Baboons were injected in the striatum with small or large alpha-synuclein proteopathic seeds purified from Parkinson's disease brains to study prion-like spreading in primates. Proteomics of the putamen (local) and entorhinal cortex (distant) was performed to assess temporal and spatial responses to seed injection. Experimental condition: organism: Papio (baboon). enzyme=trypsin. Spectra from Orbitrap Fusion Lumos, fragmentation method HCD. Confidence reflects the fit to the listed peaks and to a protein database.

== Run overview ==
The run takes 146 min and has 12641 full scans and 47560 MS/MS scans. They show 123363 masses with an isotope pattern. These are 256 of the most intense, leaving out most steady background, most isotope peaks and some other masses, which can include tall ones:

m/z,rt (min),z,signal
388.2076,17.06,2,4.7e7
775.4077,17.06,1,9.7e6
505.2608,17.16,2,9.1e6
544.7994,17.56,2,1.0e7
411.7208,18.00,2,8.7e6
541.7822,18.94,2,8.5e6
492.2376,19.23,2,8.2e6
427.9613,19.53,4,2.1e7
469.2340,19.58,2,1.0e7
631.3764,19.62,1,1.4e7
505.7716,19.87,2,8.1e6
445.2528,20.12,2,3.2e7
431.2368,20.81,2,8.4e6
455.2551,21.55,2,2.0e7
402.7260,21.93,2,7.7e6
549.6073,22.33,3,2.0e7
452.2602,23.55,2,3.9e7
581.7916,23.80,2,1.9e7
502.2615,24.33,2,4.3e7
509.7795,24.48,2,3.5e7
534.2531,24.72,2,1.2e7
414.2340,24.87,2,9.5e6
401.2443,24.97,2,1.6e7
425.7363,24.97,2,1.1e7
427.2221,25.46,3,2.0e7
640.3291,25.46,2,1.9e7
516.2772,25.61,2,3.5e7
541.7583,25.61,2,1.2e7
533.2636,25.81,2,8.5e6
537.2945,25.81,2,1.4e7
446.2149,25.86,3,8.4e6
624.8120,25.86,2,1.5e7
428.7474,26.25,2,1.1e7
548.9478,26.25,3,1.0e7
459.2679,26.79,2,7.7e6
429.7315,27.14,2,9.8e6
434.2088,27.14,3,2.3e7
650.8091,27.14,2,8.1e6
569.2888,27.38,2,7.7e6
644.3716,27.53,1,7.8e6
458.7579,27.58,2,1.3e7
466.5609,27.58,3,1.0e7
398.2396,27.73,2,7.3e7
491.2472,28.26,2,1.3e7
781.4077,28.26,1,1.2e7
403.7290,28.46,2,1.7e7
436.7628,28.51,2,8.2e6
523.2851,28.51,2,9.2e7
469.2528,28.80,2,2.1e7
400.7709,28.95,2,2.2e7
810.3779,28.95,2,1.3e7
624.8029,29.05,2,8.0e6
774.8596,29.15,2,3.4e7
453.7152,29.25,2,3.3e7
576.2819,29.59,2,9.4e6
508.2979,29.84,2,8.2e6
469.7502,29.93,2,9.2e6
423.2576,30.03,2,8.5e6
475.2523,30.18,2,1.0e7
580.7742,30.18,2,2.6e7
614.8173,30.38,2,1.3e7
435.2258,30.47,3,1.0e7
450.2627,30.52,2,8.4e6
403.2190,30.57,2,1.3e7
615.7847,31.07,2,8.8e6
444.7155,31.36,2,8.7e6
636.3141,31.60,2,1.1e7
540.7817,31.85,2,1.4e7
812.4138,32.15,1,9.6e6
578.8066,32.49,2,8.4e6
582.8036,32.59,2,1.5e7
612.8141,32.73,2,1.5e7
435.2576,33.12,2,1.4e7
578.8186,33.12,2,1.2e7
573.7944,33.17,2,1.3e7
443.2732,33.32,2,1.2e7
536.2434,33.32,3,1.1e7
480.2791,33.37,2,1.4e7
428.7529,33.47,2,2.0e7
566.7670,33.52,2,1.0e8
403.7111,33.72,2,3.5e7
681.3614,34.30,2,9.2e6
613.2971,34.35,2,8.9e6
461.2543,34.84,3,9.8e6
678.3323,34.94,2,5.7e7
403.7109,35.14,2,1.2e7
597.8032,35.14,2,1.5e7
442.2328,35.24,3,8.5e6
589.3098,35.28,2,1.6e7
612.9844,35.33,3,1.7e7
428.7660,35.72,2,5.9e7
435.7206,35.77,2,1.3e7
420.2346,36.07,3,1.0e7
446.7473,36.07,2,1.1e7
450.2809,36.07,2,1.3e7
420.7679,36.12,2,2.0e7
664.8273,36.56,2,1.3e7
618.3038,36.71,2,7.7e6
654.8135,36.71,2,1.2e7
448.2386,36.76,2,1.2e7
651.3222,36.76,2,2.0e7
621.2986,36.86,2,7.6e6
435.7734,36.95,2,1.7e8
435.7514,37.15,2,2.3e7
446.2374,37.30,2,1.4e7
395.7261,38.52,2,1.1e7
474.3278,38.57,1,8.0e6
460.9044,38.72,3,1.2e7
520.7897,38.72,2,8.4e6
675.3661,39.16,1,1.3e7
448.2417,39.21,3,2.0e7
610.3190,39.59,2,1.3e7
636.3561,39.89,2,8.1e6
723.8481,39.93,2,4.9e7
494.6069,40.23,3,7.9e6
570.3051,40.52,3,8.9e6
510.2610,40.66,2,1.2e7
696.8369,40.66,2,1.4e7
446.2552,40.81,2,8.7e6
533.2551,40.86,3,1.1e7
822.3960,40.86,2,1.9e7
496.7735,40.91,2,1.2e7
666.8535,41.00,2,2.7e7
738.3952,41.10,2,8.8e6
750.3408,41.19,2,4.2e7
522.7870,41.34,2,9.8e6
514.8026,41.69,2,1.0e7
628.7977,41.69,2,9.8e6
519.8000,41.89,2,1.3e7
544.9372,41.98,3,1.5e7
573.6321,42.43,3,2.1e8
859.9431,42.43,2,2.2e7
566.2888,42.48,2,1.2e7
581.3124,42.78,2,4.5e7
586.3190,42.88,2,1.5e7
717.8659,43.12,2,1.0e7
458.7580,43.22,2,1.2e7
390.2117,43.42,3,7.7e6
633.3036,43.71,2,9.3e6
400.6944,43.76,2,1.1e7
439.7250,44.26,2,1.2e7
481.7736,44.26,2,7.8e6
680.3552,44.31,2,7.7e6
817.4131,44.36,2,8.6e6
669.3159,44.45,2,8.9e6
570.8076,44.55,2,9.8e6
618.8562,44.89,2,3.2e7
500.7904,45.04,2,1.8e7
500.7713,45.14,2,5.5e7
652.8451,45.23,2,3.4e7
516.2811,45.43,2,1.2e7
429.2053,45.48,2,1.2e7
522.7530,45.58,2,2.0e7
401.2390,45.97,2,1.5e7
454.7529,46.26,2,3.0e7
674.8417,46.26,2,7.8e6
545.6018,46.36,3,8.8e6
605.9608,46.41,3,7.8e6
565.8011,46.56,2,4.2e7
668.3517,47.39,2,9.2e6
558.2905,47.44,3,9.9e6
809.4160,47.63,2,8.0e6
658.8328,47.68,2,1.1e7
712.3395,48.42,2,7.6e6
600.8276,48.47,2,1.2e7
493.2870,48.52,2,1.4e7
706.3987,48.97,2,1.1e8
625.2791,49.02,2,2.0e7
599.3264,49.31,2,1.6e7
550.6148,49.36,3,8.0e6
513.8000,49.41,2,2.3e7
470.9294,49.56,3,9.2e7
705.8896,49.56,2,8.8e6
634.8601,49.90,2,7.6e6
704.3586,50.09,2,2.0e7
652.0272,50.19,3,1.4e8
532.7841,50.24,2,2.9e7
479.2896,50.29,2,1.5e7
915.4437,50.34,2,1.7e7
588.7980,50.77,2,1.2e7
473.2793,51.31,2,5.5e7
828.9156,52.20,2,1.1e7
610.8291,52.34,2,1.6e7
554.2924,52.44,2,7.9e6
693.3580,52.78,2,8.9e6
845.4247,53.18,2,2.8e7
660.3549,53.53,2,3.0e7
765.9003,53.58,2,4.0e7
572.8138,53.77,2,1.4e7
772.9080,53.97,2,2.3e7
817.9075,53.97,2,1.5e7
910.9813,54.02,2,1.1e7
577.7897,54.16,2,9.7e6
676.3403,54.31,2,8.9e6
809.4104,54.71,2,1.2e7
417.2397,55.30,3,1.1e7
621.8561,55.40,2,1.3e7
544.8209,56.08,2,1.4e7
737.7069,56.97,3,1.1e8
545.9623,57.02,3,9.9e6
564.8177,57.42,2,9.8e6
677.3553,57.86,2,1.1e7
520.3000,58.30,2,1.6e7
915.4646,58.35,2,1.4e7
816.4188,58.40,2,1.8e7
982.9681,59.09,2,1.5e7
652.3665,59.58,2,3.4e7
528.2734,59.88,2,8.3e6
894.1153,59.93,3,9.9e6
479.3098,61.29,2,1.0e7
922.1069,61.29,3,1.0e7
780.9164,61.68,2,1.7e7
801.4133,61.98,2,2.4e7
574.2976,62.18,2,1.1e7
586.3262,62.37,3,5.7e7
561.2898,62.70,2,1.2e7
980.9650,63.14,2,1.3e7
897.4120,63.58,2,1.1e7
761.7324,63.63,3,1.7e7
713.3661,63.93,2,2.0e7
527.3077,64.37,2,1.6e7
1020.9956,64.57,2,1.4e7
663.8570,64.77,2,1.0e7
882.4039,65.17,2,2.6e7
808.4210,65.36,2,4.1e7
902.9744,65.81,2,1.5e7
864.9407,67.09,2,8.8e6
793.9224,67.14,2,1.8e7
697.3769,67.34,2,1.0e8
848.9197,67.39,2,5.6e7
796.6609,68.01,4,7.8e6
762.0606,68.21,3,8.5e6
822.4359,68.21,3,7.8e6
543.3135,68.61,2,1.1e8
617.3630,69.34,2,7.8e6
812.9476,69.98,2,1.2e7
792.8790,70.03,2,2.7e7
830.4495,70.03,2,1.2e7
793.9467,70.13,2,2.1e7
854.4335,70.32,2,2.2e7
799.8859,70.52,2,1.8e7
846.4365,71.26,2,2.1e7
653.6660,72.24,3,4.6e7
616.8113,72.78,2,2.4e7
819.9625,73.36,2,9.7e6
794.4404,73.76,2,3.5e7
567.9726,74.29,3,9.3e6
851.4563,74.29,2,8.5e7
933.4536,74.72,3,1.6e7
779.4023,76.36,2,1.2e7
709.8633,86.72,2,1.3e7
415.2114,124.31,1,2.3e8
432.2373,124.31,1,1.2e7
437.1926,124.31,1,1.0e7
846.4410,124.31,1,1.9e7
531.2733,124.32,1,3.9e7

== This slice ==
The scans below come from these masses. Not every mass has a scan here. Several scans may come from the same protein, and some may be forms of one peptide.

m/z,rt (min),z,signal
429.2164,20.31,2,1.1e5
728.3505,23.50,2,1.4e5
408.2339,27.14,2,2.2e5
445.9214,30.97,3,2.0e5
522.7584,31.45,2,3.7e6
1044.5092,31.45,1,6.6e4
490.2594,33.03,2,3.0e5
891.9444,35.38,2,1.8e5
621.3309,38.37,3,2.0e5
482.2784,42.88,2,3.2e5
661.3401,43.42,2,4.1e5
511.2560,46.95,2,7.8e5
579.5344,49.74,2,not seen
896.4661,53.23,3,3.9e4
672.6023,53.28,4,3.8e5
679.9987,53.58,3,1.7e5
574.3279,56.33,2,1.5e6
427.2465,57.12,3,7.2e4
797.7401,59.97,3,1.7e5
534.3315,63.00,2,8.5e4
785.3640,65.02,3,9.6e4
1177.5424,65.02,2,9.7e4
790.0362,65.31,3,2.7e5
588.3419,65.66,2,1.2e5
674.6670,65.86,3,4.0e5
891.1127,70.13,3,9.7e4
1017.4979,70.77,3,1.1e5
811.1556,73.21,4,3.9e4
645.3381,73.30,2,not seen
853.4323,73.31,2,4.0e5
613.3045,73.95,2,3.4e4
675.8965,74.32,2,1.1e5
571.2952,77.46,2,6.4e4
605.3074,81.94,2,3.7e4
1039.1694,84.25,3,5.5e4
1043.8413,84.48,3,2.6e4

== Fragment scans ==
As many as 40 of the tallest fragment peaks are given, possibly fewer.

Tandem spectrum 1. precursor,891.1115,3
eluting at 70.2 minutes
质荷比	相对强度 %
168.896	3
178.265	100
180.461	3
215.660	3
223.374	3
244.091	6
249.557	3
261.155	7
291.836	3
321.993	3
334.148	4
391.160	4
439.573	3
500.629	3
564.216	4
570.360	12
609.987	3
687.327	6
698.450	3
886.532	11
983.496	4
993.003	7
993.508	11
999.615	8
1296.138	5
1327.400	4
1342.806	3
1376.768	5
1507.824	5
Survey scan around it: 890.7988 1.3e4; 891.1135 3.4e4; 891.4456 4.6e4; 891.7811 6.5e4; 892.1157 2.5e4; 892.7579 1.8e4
Ranked matches:
1) TTQENISFENMYDVLSTKPVLNK (0.90)
Protein: Acid ceramidase (ASAH1, A0A2I3NBT2, Papio anubis)
Marked peaks:
y2 261.155
y5 570.360
y6 698.450
y8 886.532
y9 999.615
y12 1376.768
y13 1507.824
y17^2 993.003
b6 687.327
FEN internal 391.160
y17^2 isotope 993.508

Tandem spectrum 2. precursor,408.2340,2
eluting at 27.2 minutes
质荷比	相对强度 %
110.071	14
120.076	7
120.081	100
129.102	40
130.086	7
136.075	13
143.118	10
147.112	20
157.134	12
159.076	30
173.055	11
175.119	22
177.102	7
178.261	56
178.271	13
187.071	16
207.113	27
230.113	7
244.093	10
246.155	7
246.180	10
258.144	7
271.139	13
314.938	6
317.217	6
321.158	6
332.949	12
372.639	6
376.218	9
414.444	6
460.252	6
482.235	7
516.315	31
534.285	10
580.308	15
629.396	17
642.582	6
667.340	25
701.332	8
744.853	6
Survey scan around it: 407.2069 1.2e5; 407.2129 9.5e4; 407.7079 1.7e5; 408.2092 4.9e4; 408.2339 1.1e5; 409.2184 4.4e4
Ranked matches:
1) DAIAQAVK (0.99)
Protein: Transketolase (TKT, A0A2I3MAI1, Papio anubis)
Marked peaks:
y1 147.112
y2 246.180
y3 317.217
y5 516.315
y6 629.396
b2 187.071
y1-H2O 129.102
y1-NH3 130.086
a2 159.076
AQA internal 271.139

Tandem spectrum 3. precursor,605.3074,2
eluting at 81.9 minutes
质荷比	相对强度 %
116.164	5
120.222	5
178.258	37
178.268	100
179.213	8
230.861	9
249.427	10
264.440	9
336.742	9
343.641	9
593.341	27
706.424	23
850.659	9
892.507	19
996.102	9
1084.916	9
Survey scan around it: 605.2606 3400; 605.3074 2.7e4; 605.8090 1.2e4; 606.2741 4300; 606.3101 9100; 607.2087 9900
Ranked matches:
1) DAMWIGFLTR (0.90)
Protein: Acid ceramidase (ASAH1, A0A2I3NBT2, Papio anubis)
Marked peaks:
y5 593.341
y6 706.424
y7 892.507

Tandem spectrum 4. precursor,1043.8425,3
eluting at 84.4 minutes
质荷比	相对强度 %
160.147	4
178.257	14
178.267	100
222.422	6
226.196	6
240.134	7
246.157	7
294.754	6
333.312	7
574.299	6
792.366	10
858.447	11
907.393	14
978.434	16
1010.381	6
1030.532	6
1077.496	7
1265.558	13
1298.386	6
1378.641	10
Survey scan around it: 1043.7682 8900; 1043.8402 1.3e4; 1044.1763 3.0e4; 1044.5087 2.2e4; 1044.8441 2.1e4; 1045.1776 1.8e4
Ranked matches:
1) WLPAAATFPVQDPASGAALGMVADC(+57.02)GVSE(+14.02)AR (0.35)
Protein: Succinate-semialdehyde dehydrogenase (ALDH5A1, A0A096NLC1, Papio anubis), if the peptide is right
Marked peaks:
y2 246.157
y7 792.366
y8 907.393
y9 978.434
y10 1077.496
y12 1265.558
y13 1378.641
b8 858.447
PAA internal 240.134

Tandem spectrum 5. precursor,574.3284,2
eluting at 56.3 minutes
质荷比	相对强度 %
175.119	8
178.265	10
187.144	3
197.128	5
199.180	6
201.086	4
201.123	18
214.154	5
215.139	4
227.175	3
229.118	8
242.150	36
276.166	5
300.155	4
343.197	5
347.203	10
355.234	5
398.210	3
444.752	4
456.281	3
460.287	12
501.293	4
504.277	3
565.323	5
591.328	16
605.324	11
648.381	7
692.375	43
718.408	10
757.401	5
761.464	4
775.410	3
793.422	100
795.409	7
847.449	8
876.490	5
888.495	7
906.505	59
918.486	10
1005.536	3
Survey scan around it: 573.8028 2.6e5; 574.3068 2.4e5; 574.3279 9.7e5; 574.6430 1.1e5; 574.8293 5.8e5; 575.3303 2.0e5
Ranked matches:
1) GAILTTMLATR (0.99)
Protein: calcium/calmodulin-dependent protein kinase (CAMK2A, A0A2I3MCB0, Papio anubis)
Marked peaks:
y1 175.119
y2 276.166
y3 347.203
y4 460.287
y5 591.328
y6 692.375
y7 793.422
y8 906.505
b3 242.150
b4 355.234
b5 456.281
y7-H2O 775.410
y8-H2O 888.495
y8-H2O^2 444.752
y9-H2O^2 501.293
a3 214.154
precursor-H2O^2 565.323
LT-CO internal 187.144
LT-H2O internal 197.128
IL-CO internal 199.180
LT internal 215.139
IL internal 227.175
Another precursor seems to contribute: AAEDLFVNIR [z=2] - y5 648.381, y6 761.464, y7 876.490, y8 1005.536

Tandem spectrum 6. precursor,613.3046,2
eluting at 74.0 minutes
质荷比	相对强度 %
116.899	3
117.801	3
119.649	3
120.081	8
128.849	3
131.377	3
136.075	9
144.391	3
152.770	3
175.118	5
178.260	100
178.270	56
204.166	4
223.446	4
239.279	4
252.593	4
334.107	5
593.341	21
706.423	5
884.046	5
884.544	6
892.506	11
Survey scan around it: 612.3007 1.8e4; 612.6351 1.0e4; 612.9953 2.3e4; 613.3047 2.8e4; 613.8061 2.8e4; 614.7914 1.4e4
Compared with scan 3, this peptide measures about 15.99 Da heavier. The peaks in common include scan 3's y5, y6 and y7.
Ranked matches:
1) DAM(+15.99)WIGFLTR (0.90)
Protein: Acid ceramidase (ASAH1, A0A2I3NBT2, Papio anubis)
Marked peaks:
y1 175.118
y5 593.341
y6 706.423
y7 892.506
b3 334.107
imm F 120.081

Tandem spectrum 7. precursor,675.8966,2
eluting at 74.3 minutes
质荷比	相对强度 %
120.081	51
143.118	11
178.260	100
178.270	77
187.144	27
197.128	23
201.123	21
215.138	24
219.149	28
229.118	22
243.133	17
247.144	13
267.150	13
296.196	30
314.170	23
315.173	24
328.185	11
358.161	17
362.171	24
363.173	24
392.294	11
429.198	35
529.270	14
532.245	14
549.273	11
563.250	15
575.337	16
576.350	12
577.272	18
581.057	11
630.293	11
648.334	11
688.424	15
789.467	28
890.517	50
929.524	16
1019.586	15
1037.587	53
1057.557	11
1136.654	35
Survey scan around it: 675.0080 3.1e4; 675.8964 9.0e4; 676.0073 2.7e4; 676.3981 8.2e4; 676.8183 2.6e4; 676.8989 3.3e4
Ranked matches:
1) LTVFTTLIDVTK (0.99)
Protein: Acid ceramidase (ASAH1, A0A2I3NBT2, Papio anubis)
Marked peaks:
y5 575.337
y6 688.424
y7 789.467
y8 890.517
y9 1037.587
y10 1136.654
b2 215.138
b2-H2O 197.128
b3-H2O 296.196
a2 187.144
IDV internal 328.185
imm F 120.081

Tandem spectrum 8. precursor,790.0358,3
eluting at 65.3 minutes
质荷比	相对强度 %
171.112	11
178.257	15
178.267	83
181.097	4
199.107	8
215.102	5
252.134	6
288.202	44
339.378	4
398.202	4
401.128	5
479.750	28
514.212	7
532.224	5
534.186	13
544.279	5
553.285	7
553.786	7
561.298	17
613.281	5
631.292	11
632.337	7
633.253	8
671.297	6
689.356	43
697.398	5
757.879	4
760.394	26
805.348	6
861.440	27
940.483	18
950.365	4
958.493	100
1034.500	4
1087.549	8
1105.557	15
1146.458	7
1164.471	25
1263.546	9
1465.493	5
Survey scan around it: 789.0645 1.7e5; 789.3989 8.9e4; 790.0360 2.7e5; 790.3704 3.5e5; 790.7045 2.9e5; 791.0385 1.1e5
Ranked matches:
1) VDSDTLC(+71.04)TEEVFPTAGAGTDLR (0.75)
Protein: NADH-ubiquinone oxidoreductase 75 kDa subunit, mitochondrial (NDUFS1, A0A2I3LY04, Papio anubis), if the peptide is right
Marked peaks:
y2 288.202
y5 561.298
y6 632.337
y7 689.356
y8 760.394
y9 861.440
y10 958.493
y10^2 479.750
y11 1105.557
y11^2 553.285
b2 215.102
b6 631.292
b10 1164.471
b11 1263.546
y10-H2O 940.483
y11-H2O 1087.549
b6-H2O 613.281
b10-H2O 1146.458
PT-CO internal 171.112
PT-H2O internal 181.097
PT internal 199.107
PTAGA internal 398.202
C(+71.04)TEE internal 534.186
y11^2 isotope 553.786

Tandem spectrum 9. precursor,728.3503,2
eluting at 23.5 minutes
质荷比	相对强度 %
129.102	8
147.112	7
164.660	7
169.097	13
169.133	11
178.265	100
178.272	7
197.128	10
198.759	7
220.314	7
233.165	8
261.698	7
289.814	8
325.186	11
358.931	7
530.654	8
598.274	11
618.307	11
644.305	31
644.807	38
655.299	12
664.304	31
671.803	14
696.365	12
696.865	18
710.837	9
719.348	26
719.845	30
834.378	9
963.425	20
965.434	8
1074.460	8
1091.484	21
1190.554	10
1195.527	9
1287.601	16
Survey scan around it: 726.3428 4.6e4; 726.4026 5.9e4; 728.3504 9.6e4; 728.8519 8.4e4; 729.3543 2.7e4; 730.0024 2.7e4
Ranked matches:
1) PAPVQEESPSSEAK (0.99)
Protein: MAP7 domain containing 1 (MAP7D1, A0A2I3NEY7, Papio anubis)
Marked peaks:
y1 147.112
y6 618.307
y8 834.378
y9 963.425
y10 1091.484
y11 1190.554
y12 1287.601
y12^2 644.305
b2 169.097
y1-H2O 129.102
y10-NH3 1074.460
precursor-H2O^2 719.348
precursor-NH3^2 719.845
PVQ internal 325.186
y12^2 isotope 644.807

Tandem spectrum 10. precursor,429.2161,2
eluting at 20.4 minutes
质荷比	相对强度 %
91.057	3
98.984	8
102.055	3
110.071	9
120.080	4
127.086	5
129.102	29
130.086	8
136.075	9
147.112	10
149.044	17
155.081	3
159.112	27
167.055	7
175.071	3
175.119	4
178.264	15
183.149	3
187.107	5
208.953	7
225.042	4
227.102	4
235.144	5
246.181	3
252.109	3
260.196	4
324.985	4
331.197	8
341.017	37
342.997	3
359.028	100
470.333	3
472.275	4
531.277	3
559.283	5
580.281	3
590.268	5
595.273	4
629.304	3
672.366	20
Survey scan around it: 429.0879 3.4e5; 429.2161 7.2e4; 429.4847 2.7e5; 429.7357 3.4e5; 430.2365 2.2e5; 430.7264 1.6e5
Ranked matches: no peptide assigned

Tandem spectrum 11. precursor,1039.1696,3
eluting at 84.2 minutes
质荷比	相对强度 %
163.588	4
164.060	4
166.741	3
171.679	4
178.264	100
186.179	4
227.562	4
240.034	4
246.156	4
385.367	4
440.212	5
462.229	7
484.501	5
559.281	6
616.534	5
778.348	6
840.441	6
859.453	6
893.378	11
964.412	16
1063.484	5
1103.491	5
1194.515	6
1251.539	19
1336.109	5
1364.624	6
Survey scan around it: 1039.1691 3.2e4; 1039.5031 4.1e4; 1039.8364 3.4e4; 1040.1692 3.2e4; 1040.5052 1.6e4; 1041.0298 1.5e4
Ranked matches:
1) WLPAAATFPVQDPASGAALGMVADC(+57.02)GVSEAR (0.90)
Protein: Succinate-semialdehyde dehydrogenase (ALDH5A1, A0A096NLC1, Papio anubis)
Marked peaks:
y2 246.156
y4 462.229
y7 778.348
y8 893.378
y9 964.412
y10 1063.484
y11 1194.515
y12 1251.539
y13 1364.624
b8-H2O 840.441
PVQD internal 440.212
PAAATF internal 559.281

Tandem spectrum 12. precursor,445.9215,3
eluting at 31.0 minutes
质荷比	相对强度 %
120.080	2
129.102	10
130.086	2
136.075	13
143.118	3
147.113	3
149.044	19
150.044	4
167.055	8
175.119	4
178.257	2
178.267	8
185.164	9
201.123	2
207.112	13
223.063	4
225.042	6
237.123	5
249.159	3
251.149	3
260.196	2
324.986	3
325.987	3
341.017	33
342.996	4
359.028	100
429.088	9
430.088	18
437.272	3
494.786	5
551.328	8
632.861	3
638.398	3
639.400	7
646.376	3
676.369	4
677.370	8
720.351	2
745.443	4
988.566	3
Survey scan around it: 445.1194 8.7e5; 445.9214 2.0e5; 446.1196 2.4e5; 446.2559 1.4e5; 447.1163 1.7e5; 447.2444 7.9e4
Ranked matches:
1) AYIDKVEELKK (0.98)
Protein: Acyl-CoA-binding protein (A0A2I3MQM2, Papio anubis)
Marked peaks:
y1 147.113
y5 646.376
y6 745.443
y7^2 437.272
y8 988.566
y8^2 494.786
y9^2 551.328
y10^2 632.861
y1-H2O 129.102
y1-NH3 130.086
a2 207.112
imm Y 136.075

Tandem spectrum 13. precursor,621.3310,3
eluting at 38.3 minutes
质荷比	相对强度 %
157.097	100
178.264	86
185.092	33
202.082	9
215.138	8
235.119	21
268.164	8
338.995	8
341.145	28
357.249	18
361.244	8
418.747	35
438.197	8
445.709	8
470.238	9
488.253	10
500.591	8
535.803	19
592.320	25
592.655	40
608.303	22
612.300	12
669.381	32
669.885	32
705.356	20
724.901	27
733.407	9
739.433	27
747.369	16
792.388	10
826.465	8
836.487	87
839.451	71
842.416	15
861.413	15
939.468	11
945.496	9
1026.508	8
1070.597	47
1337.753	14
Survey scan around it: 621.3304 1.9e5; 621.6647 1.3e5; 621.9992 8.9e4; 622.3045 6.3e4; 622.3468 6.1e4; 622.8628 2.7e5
Ranked matches:
1) SPPDQPAVPHPPPSTPIK (0.90)
Protein: Alpha-adducin (ADD1, A0A096NZ36, Papio anubis)
Marked peaks:
y3 357.249
y7 739.433
y8 836.487
y8^2 418.747
y10 1070.597
y10^2 535.803
y13 1337.753
y13^2 669.381
y14^2 733.407
y16^2 839.451
y17^3 592.320
b2 185.092
b8 792.388
b10 1026.508
y14-NH3^2 724.901
a2 157.097
PH internal 235.119
PAV internal 268.164
PDQ internal 341.145
PPDQ internal 438.197
PDQPAV internal 608.303
y17^3 isotope 592.655
y13^2 isotope 669.885

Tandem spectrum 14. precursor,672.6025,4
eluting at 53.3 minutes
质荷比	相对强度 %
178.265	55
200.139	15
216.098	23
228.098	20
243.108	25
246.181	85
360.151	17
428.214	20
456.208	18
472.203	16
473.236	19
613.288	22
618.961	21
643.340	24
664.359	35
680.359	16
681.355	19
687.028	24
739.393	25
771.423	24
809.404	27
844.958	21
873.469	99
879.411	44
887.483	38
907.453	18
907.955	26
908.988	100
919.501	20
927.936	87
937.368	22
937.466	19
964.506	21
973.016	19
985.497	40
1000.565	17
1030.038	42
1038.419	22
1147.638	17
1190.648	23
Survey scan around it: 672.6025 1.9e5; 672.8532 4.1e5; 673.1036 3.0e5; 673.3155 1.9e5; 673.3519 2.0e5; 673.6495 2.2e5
Ranked matches:
1) GSTNLGVNQAGFTLHSAIYAARPDVK (0.90)
Protein: Alpha-adducin (ADD1, A0A096NZ36, Papio anubis)
Marked peaks:
y2 246.181
y8 919.501
y11 1190.648
y12^2 664.359
y14^2 771.423
y15^2 844.958
y16^2 873.469
y17^2 908.988
y18^2 973.016
y19^2 1030.038
y19^3 687.028
b4 360.151
b5 473.236
y18-NH3^2 964.506
b3-H2O 228.098
b5-NH3 456.208
TN internal 216.098
NQ internal 243.108

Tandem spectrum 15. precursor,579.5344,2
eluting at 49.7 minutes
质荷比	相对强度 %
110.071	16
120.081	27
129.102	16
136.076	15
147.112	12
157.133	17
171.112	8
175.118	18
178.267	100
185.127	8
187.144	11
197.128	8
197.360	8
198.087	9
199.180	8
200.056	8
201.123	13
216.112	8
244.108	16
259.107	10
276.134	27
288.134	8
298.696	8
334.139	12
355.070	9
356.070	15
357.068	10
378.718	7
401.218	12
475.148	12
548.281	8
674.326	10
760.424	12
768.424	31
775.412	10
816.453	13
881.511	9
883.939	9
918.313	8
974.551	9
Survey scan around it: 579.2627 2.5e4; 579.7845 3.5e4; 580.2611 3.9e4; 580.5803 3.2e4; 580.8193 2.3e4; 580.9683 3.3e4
Ranked matches: not identified

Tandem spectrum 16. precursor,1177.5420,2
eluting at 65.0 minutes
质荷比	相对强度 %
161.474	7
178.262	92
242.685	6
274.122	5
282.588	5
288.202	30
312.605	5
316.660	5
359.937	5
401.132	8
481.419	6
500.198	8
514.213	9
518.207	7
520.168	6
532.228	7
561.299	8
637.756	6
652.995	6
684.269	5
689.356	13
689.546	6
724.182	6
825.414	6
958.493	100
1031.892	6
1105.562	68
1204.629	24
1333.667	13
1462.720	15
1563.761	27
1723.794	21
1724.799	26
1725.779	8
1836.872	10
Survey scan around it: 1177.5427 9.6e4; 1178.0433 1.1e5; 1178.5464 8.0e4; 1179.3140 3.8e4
Ranked matches:
1) VDSDTLC(+57.02)TEEVFPTAGAGTDLR (0.99)
Protein: NADH-ubiquinone oxidoreductase 75 kDa subunit, mitochondrial (NDUFS1, A0A2I3LY04, Papio anubis)
Marked peaks:
y2 288.202
y5 561.299
y7 689.356
y10 958.493
y11 1105.562
y12 1204.629
y13 1333.667
y14 1462.720
y15 1563.761
y16 1723.794
y17 1836.872
b5 518.207
b5-H2O 500.198
LC(+57.02) internal 274.122
C(+57.02)TEE internal 520.168
y16 isotope 1724.799

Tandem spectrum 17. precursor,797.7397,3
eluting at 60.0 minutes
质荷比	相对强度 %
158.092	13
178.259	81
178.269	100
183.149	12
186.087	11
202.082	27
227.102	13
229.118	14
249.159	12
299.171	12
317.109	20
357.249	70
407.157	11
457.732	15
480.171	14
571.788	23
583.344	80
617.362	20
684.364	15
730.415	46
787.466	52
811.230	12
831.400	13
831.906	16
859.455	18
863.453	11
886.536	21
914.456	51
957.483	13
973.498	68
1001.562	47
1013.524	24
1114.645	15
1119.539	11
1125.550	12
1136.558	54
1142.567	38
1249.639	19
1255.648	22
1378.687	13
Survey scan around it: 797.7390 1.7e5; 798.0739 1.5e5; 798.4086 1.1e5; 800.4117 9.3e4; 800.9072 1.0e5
Ranked matches:
1) NALKQETEVELYNEFPEPIK (0.99)
Protein: Ras-related protein Rab-7a (RAB7A, A0A2I3LDL1, Papio anubis)
Marked peaks:
y3 357.249
y5 583.344
y6 730.415
y7 859.455
y8 973.498
y9 1136.558
y10 1249.639
y11 1378.687
b2 186.087
b3 299.171
b6 684.364
b8 914.456
b8^2 457.732
b9 1013.524
b10 1142.567
b10^2 571.788
b11 1255.648
b14^2 831.400
y9-NH3 1119.539
b10-NH3 1125.550
a2 158.092
PE internal 227.102
EV internal 229.118
YNE internal 407.157
b14^2 isotope 831.906

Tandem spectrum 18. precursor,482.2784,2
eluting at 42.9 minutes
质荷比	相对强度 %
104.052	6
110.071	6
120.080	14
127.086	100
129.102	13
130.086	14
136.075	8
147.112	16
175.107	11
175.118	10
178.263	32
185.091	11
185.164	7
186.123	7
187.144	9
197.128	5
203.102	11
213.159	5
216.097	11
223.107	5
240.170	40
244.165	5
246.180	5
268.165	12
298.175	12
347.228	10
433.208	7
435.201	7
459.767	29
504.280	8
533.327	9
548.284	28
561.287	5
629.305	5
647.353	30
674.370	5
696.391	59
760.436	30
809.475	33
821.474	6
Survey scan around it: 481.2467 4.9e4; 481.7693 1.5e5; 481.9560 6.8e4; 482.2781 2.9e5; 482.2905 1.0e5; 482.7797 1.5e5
Ranked matches: no reliable match

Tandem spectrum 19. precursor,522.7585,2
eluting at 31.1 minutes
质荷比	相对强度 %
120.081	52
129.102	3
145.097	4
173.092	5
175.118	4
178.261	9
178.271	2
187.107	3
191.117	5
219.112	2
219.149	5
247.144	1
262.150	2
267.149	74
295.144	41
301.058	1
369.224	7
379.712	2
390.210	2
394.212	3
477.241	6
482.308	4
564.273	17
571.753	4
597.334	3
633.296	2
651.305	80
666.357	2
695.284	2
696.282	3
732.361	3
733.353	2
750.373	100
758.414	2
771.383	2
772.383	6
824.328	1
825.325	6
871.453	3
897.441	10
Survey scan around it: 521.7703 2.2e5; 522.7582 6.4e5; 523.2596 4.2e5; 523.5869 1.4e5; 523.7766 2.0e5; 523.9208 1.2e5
Ranked matches:
1) FFVSSSQSR (0.99)
Protein: Basigin (BSG, A0A2I3LHK2, Papio anubis)
Marked peaks:
y1 175.118
y2 262.150
y3 390.210
y4 477.241
y5 564.273
y6 651.305
y7 750.373
y8 897.441
b2 295.144
b3 394.212
y6-H2O 633.296
y7-H2O 732.361
y7-NH3 733.353
a2 267.149
VS internal 187.107
FV-CO internal 219.149
FV internal 247.144
imm F 120.081

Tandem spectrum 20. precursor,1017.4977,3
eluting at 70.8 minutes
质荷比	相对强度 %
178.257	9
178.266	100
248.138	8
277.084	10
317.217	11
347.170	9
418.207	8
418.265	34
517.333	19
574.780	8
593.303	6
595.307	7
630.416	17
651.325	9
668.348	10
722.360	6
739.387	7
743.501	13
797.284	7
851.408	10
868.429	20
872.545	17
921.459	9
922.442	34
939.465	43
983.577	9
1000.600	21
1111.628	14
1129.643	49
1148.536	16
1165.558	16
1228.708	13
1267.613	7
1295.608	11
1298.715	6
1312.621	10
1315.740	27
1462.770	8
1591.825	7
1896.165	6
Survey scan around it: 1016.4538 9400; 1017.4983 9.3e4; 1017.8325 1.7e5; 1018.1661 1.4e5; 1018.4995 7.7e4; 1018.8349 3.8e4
Ranked matches:
1) QFAAIHAEAPEFM(+15.99)EM(+15.99)SVEQEILVTGIK (0.99)
Protein: ATP synthase subunit beta (ATP5F1B, A0A096MYH7, Papio anubis)
Marked peaks:
y3 317.217
y4 418.265
y5 517.333
y6 630.416
y7 743.501
y8 872.545
y9 1000.600
y10 1129.643
y11 1228.708
y12 1315.740
y13 1462.770
y14 1591.825
b3 347.170
b4 418.207
b6 668.348
b7 739.387
b8 868.429
b9 939.465
b11 1165.558
b12 1312.621
y9-NH3 983.577
y10-H2O 1111.628
y12-NH3 1298.715
b6-NH3 651.325
b7-NH3 722.360
b8-NH3 851.408
b9-H2O 921.459
b9-NH3 922.442
b11-NH3 1148.536
b12-NH3 1295.608
a2 248.138
M(+15.99)E internal 277.084
PEFM(+15.99)EM(+15.99) internal 797.284

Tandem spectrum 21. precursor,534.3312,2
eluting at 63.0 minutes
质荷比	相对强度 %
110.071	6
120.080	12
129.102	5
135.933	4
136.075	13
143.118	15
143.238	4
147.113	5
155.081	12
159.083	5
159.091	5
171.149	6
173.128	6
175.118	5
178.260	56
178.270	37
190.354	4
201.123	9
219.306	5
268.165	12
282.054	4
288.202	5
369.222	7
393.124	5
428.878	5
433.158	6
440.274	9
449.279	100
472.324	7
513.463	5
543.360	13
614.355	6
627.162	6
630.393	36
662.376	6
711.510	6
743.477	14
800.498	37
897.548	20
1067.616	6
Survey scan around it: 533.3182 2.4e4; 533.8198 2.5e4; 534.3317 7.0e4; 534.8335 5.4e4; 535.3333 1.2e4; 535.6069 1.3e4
Ranked matches:
1) GLPGLSAALLR (0.99)
Protein: Succinate-semialdehyde dehydrogenase (ALDH5A1, A0A096NLC1, Papio anubis)
Marked peaks:
y1 175.118
y2 288.202
y4 472.324
y5 543.360
y6 630.393
y7 743.477
y8 800.498
y9 897.548
y9^2 449.279
b3 268.165
y9-H2O^2 440.274
a2 143.118
PG internal 155.081
LS-CO internal 173.128
LS internal 201.123

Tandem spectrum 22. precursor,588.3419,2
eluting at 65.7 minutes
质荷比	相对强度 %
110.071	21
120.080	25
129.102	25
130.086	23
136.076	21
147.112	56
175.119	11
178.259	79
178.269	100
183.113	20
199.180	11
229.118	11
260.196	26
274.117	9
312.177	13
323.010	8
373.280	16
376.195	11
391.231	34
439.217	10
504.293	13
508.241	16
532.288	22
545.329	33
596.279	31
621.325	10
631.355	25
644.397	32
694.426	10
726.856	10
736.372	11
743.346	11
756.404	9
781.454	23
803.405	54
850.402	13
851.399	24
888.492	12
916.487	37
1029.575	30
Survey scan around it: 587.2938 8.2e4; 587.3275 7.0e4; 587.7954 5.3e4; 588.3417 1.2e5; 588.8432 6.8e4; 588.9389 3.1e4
Ranked matches:
1) (-17.03)-QGLLHVGDIIK (0.99)
Protein: MAGUK p55 scaffold protein 2 (MPP2, A0A096P5Y8, Papio anubis)
Marked peaks:
y1 147.112
y2 260.196
y3 373.280
y5 545.329
y6 644.397
y7 781.454
y7^2 391.231
b5 532.288
b6 631.355
b8 803.405
b9 916.487
b10 1029.575
y1-H2O 129.102
y1-NH3 130.086
a5 504.293
a9 888.492
DI internal 229.118
imm H 110.071

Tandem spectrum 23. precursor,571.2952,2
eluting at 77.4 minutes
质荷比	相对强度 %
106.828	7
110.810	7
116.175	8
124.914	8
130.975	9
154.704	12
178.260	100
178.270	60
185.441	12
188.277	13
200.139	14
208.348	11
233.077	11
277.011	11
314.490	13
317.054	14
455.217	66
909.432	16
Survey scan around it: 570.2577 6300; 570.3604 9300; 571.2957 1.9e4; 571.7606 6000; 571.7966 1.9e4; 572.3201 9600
Ranked matches:
1) (-17.03)-QKSQDSLPQK (0.60)
Protein: Alpha-mannosidase (MAN2A1, A0A096N4V0, Papio anubis), if the peptide is right
Marked peaks:
b4 455.217

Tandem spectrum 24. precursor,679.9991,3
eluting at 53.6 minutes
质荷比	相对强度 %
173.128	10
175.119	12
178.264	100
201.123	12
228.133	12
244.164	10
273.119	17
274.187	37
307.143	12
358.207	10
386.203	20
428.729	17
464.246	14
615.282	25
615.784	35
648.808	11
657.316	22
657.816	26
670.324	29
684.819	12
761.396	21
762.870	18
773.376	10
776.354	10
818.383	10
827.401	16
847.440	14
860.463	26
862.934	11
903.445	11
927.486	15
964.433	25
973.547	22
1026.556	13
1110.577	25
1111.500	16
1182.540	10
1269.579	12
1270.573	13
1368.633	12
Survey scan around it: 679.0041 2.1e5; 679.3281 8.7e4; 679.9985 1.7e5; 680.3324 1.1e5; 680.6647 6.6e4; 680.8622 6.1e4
Ranked matches:
1) LSNAQGVVSAFSTMM(+15.99)SVHR (0.50)
2) LSNAQGVVSAFSTM(+15.99)MSVHR (0.50)
Protein: ATP synthase peripheral stalk subunit OSCP, mitochondrial (A0A096NJ86, Papio anubis)
Marked peaks under the best match:
y1 175.119
y6 776.354
y8 964.433
y9 1111.500
y10 1182.540
y11 1269.579
y12 1368.633
y12^2 684.819
y14^2 762.870
b2 201.123
b4 386.203
b10 927.486
y15-NH3^2 818.383
a2 173.128
a4 358.207
SNA internal 273.119
y11 isotope 1270.573

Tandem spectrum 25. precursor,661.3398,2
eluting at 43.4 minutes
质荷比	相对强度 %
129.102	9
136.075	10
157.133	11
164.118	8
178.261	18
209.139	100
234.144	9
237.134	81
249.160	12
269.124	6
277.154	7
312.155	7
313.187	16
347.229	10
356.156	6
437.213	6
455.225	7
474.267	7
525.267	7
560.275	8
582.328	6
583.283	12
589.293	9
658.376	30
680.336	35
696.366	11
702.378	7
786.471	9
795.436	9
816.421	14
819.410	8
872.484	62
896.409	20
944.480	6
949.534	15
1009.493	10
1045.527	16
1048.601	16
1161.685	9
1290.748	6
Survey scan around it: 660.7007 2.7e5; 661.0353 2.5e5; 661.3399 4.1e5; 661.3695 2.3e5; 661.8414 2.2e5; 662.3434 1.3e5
Ranked matches:
1) LYTQNIDGLER (0.90)
Protein: Sirtuin 3 (SIRT3, A0A8I5N5X2, Papio anubis)
Marked peaks:
y4 474.267
y5 589.293
y6 702.378
y7 816.421
y8 944.480
y9 1045.527
b2 277.154
a2 249.160
imm Y 136.075
Another precursor seems to contribute: HVPGGGSVQIVYKPVDLSK [z=3] - y2 234.144, b2 237.134, y3 347.229, y6 658.376, y7 786.471, b9 819.410, y8 949.534, y9 1048.601, y10 1161.685

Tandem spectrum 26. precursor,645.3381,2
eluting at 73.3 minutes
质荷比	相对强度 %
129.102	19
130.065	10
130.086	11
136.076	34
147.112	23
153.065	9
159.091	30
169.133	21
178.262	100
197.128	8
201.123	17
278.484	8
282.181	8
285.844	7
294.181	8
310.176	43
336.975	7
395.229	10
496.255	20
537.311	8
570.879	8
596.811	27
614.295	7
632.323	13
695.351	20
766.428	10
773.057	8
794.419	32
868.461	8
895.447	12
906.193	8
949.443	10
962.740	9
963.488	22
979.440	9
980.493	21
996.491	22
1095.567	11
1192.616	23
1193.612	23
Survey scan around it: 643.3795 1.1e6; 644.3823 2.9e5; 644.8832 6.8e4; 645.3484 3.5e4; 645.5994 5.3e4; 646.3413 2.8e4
Ranked matches:
1) PPVTNWVWYK (0.99)
Protein: Basigin (BSG, A0A2I3LHK2, Papio anubis)
Marked peaks:
y1 147.112
y2 310.176
y3 496.255
y6 895.447
y7 996.491
y8 1095.567
y9 1192.616
y9^2 596.811
b3 294.181
b4 395.229
b6 695.351
b7 794.419
b8 980.493
y1-H2O 129.102
y1-NH3 130.086
a7 766.428
PV-CO internal 169.133
PV internal 197.128
VT internal 201.123
imm Y 136.076
imm W 159.091
y9 isotope 1193.612

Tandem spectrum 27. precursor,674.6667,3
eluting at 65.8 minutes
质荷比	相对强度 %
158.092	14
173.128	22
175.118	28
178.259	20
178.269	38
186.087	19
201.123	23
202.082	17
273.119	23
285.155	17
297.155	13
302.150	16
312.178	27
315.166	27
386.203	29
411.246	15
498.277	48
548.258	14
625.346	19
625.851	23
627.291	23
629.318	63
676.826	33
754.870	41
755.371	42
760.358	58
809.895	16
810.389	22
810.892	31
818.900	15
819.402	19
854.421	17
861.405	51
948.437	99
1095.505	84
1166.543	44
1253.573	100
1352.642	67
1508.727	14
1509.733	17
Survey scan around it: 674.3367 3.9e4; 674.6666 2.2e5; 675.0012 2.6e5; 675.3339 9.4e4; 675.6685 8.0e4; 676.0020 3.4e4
Ranked matches:
1) LSNAQGVVSAFSTMMSVHR (0.99)
Protein: ATP synthase peripheral stalk subunit OSCP, mitochondrial (A0A096NJ86, Papio anubis)
Marked peaks:
y1 175.118
y2 312.178
y3 411.246
y4 498.277
y5 629.318
y6 760.358
y7 861.405
y8 948.437
y9 1095.505
y9^2 548.258
y10 1166.543
y11 1253.573
y11^2 627.291
y12 1352.642
y12^2 676.826
y14 1508.727
y14^2 754.870
y15^2 818.900
y16^2 854.421
b2 201.123
b3 315.166
b4 386.203
y1-NH3 158.092
y15-H2O^2 809.895
y15-NH3^2 810.389
b3-H2O 297.155
a2 173.128
NA internal 186.087
SN internal 202.082
SNA internal 273.119
QGV internal 285.155
y14^2 isotope 755.371
y15-NH3^2 isotope 810.892
y15^2 isotope 819.402
y14 isotope 1509.733

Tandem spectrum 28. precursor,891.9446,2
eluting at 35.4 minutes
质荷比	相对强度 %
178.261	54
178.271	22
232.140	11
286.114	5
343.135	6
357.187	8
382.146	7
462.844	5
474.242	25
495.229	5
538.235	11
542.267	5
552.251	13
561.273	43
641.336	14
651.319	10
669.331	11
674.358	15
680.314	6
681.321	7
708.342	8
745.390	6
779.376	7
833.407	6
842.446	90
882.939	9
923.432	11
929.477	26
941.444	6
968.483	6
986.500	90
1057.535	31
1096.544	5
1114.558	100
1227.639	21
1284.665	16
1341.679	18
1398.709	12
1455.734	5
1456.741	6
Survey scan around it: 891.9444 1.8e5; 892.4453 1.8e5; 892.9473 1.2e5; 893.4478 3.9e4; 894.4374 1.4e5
Ranked matches:
1) VGGGGGGGGLGAGSPALSGGQGR (0.99)
Protein: Ras-related protein Rab-12 (RAB12, A0A8I5N5R4, Papio anubis)
Marked peaks:
y2 232.140
y5 474.242
y6 561.273
y7 674.358
y8 745.390
y9 842.446
y10 929.477
y11 986.500
y12 1057.535
y13 1114.558
y14 1227.639
y15 1284.665
y16 1341.679
y17 1398.709
y18 1455.734
b10 669.331
b14 941.444
y11-H2O 968.483
y13-H2O 1096.544
y22-H2O^2 833.407
b9-H2O 538.235
b10-H2O 651.319
b11-H2O 708.342
b12-H2O 779.376
b14-H2O 923.432
a10 641.336
precursor-H2O^2 882.939
y18 isotope 1456.741

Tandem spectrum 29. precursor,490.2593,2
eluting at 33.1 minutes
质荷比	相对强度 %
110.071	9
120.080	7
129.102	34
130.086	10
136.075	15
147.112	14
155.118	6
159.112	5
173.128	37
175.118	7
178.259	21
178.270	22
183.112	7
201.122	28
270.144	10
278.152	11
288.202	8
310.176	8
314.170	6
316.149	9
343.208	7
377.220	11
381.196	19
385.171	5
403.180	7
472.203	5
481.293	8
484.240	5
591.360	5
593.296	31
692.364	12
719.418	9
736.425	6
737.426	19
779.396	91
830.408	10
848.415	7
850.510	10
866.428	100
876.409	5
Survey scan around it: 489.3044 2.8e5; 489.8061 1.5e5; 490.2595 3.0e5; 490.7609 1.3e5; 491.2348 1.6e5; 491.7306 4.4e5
Ranked matches:
1) ISSVSEVMK (0.99)
Protein: MICOS complex subunit MIC60 (IMMT, A0A096NZY1, Papio anubis)
Marked peaks:
y1 147.112
y2 278.152
y3 377.220
y5 593.296
y6 692.364
y7 779.396
y8 866.428
b2 201.122
y1-H2O 129.102
y1-NH3 130.086
y7-H2O^2 381.196
y8-H2O 848.415
b2-H2O 183.112
b3-H2O 270.144
a2 173.128
VSE internal 316.149
SVSE internal 403.180

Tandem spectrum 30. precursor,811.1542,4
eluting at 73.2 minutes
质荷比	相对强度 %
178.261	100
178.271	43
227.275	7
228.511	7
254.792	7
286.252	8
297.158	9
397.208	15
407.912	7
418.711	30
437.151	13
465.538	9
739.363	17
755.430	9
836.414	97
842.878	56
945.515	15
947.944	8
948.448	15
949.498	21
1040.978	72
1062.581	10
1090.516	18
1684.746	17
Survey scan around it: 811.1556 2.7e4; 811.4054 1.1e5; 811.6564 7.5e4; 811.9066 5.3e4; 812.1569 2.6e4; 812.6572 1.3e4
Ranked matches: unassigned

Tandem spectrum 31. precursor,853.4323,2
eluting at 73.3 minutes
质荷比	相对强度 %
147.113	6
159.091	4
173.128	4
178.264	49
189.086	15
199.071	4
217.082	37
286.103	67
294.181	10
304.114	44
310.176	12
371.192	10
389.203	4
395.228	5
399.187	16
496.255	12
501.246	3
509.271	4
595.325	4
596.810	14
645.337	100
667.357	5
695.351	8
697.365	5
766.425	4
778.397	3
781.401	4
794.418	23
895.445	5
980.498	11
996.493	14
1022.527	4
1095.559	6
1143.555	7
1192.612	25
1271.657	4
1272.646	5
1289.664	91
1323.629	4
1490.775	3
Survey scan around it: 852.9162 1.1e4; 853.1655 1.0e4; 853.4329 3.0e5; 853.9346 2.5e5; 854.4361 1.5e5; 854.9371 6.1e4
Compared with scan 26, the neutral mass is about 416.19 Da heavier. Shared peaks include scan 26's y1, y2, y3, y6, y7, y8, y9 and y9^2.
Ranked matches:
1) SESLPPVTNWVWYK (0.99)
Protein: Basigin (BSG, A0A2I3LHK2, Papio anubis)
Marked peaks:
y1 147.113
y2 310.176
y3 496.255
y4 595.325
y5 781.401
y6 895.445
y7 996.493
y8 1095.559
y9 1192.612
y9^2 596.810
y10 1289.664
y10^2 645.337
b2 217.082
b3 304.114
y10-H2O 1271.657
y10-NH3 1272.646
b2-H2O 199.071
b3-H2O 286.103
b4-H2O 399.187
a2 189.086
PPV internal 294.181
SLPP internal 395.228
VTNW internal 501.246
PPVTN internal 509.271
PPVTNW internal 695.351
PVTNWV internal 697.365
imm W 159.091

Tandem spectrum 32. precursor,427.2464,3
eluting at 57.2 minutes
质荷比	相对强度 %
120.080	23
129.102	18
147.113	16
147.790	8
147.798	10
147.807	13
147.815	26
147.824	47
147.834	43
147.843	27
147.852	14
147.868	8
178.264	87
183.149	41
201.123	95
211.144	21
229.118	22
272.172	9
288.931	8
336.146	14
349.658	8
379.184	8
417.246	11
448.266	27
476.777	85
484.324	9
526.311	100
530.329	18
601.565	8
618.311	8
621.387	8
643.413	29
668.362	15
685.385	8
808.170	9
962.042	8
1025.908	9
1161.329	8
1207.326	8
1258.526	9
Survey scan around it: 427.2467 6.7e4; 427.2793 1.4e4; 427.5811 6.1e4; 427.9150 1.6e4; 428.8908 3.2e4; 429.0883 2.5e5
Ranked matches:
1) DLVGPLAWRPR (0.99)
Protein: Sirtuin 3 (SIRT3, A0A8I5N5X2, Papio anubis)
Marked peaks:
y2 272.172
y5 685.385
y7^2 448.266
y8^2 476.777
y9^2 526.311
b2 229.118
y5-NH3 668.362
a2 201.123

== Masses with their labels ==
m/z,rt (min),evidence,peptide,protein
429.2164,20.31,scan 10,unlabelled,-
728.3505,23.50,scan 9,PAPVQEESPSSEAK,MAP7D1
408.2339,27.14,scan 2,DAIAQAVK,TKT
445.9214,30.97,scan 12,AYIDKVEELKK,Acyl-CoA-binding protein (A0A2I3MQM2)
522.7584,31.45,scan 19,FFVSSSQSR,BSG
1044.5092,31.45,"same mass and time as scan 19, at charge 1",FFVSSSQSR,BSG
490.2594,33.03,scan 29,ISSVSEVMK,IMMT
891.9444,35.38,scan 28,VGGGGGGGGLGAGSPALSGGQGR,RAB12
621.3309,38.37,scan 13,SPPDQPAVPHPPPSTPIK,ADD1
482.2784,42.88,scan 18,unlabelled,-
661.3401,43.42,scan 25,LYTQNIDGLER,SIRT3
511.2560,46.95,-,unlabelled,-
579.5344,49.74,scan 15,unlabelled,-
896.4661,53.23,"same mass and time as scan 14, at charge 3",GSTNLGVNQAGFTLHSAIYAARPDVK,ADD1
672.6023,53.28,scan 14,GSTNLGVNQAGFTLHSAIYAARPDVK,ADD1
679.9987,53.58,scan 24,LSNAQGVVSAFSTMM(+15.99)SVHR (site uncertain),"ATP synthase peripheral stalk subunit OSCP, mitochondrial (A0A096NJ86)"
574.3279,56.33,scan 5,GAILTTMLATR,CAMK2A
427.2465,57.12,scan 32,DLVGPLAWRPR,SIRT3
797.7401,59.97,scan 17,NALKQETEVELYNEFPEPIK,RAB7A
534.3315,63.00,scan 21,GLPGLSAALLR,ALDH5A1
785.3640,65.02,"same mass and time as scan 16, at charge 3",VDSDTLC(+57.02)TEEVFPTAGAGTDLR,NDUFS1
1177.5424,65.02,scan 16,VDSDTLC(+57.02)TEEVFPTAGAGTDLR,NDUFS1
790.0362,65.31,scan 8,VDSDTLC(+71.04)TEEVFPTAGAGTDLR (uncertain),"NDUFS1, if the peptide is right"
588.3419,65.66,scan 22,(-17.03)-QGLLHVGDIIK,MPP2
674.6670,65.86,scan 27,LSNAQGVVSAFSTMMSVHR,"ATP synthase peripheral stalk subunit OSCP, mitochondrial (A0A096NJ86)"
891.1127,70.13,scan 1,TTQENISFENMYDVLSTKPVLNK,ASAH1
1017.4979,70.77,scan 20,QFAAIHAEAPEFM(+15.99)EM(+15.99)SVEQEILVTGIK,ATP5F1B
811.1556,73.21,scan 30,unlabelled,-
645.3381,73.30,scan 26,PPVTNWVWYK,BSG
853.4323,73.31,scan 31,SESLPPVTNWVWYK,BSG
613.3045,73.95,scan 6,DAM(+15.99)WIGFLTR,ASAH1
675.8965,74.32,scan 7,LTVFTTLIDVTK,ASAH1
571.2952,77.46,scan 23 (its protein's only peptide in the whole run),(-17.03)-QKSQDSLPQK (uncertain),"MAN2A1, if the peptide is right (rests on one peptide)"
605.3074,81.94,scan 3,DAMWIGFLTR,ASAH1
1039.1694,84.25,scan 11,WLPAAATFPVQDPASGAALGMVADC(+57.02)GVSEAR,ALDH5A1
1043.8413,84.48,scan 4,WLPAAATFPVQDPASGAALGMVADC(+57.02)GVSE(+14.02)AR (only a guess),"ALDH5A1, if the peptide is right"

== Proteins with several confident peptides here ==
- Scans 1, 3, 6 and 7: 3 peptides of Acid ceramidase (ASAH1, A0A2I3NBT2, Papio anubis). These scans cover residues 261-270 and 360-394 of its 411 residues.
- Scans 11 and 21: 2 peptides of Succinate-semialdehyde dehydrogenase (ALDH5A1, A0A096NLC1, Papio anubis). These scans cover residues 50-60 and 69-99 of its 535 residues. Scan 4 may belong here too.
- Scans 13 and 14: 2 peptides of Alpha-adducin (ADD1, A0A096NZ36, Papio anubis). These scans cover residues 210-235 and 631-648 of its 768 residues.
- Scans 19, 26 and 31: 3 peptides of Basigin (BSG, A0A2I3LHK2, Papio anubis). These scans cover residues 301-314 and 331-339 of its 442 residues.
- Scans 25 and 32: 2 peptides of Sirtuin 3 (SIRT3, A0A8I5N5X2, Papio anubis). These scans cover residues 225-235 and 346-356 of its 424 residues.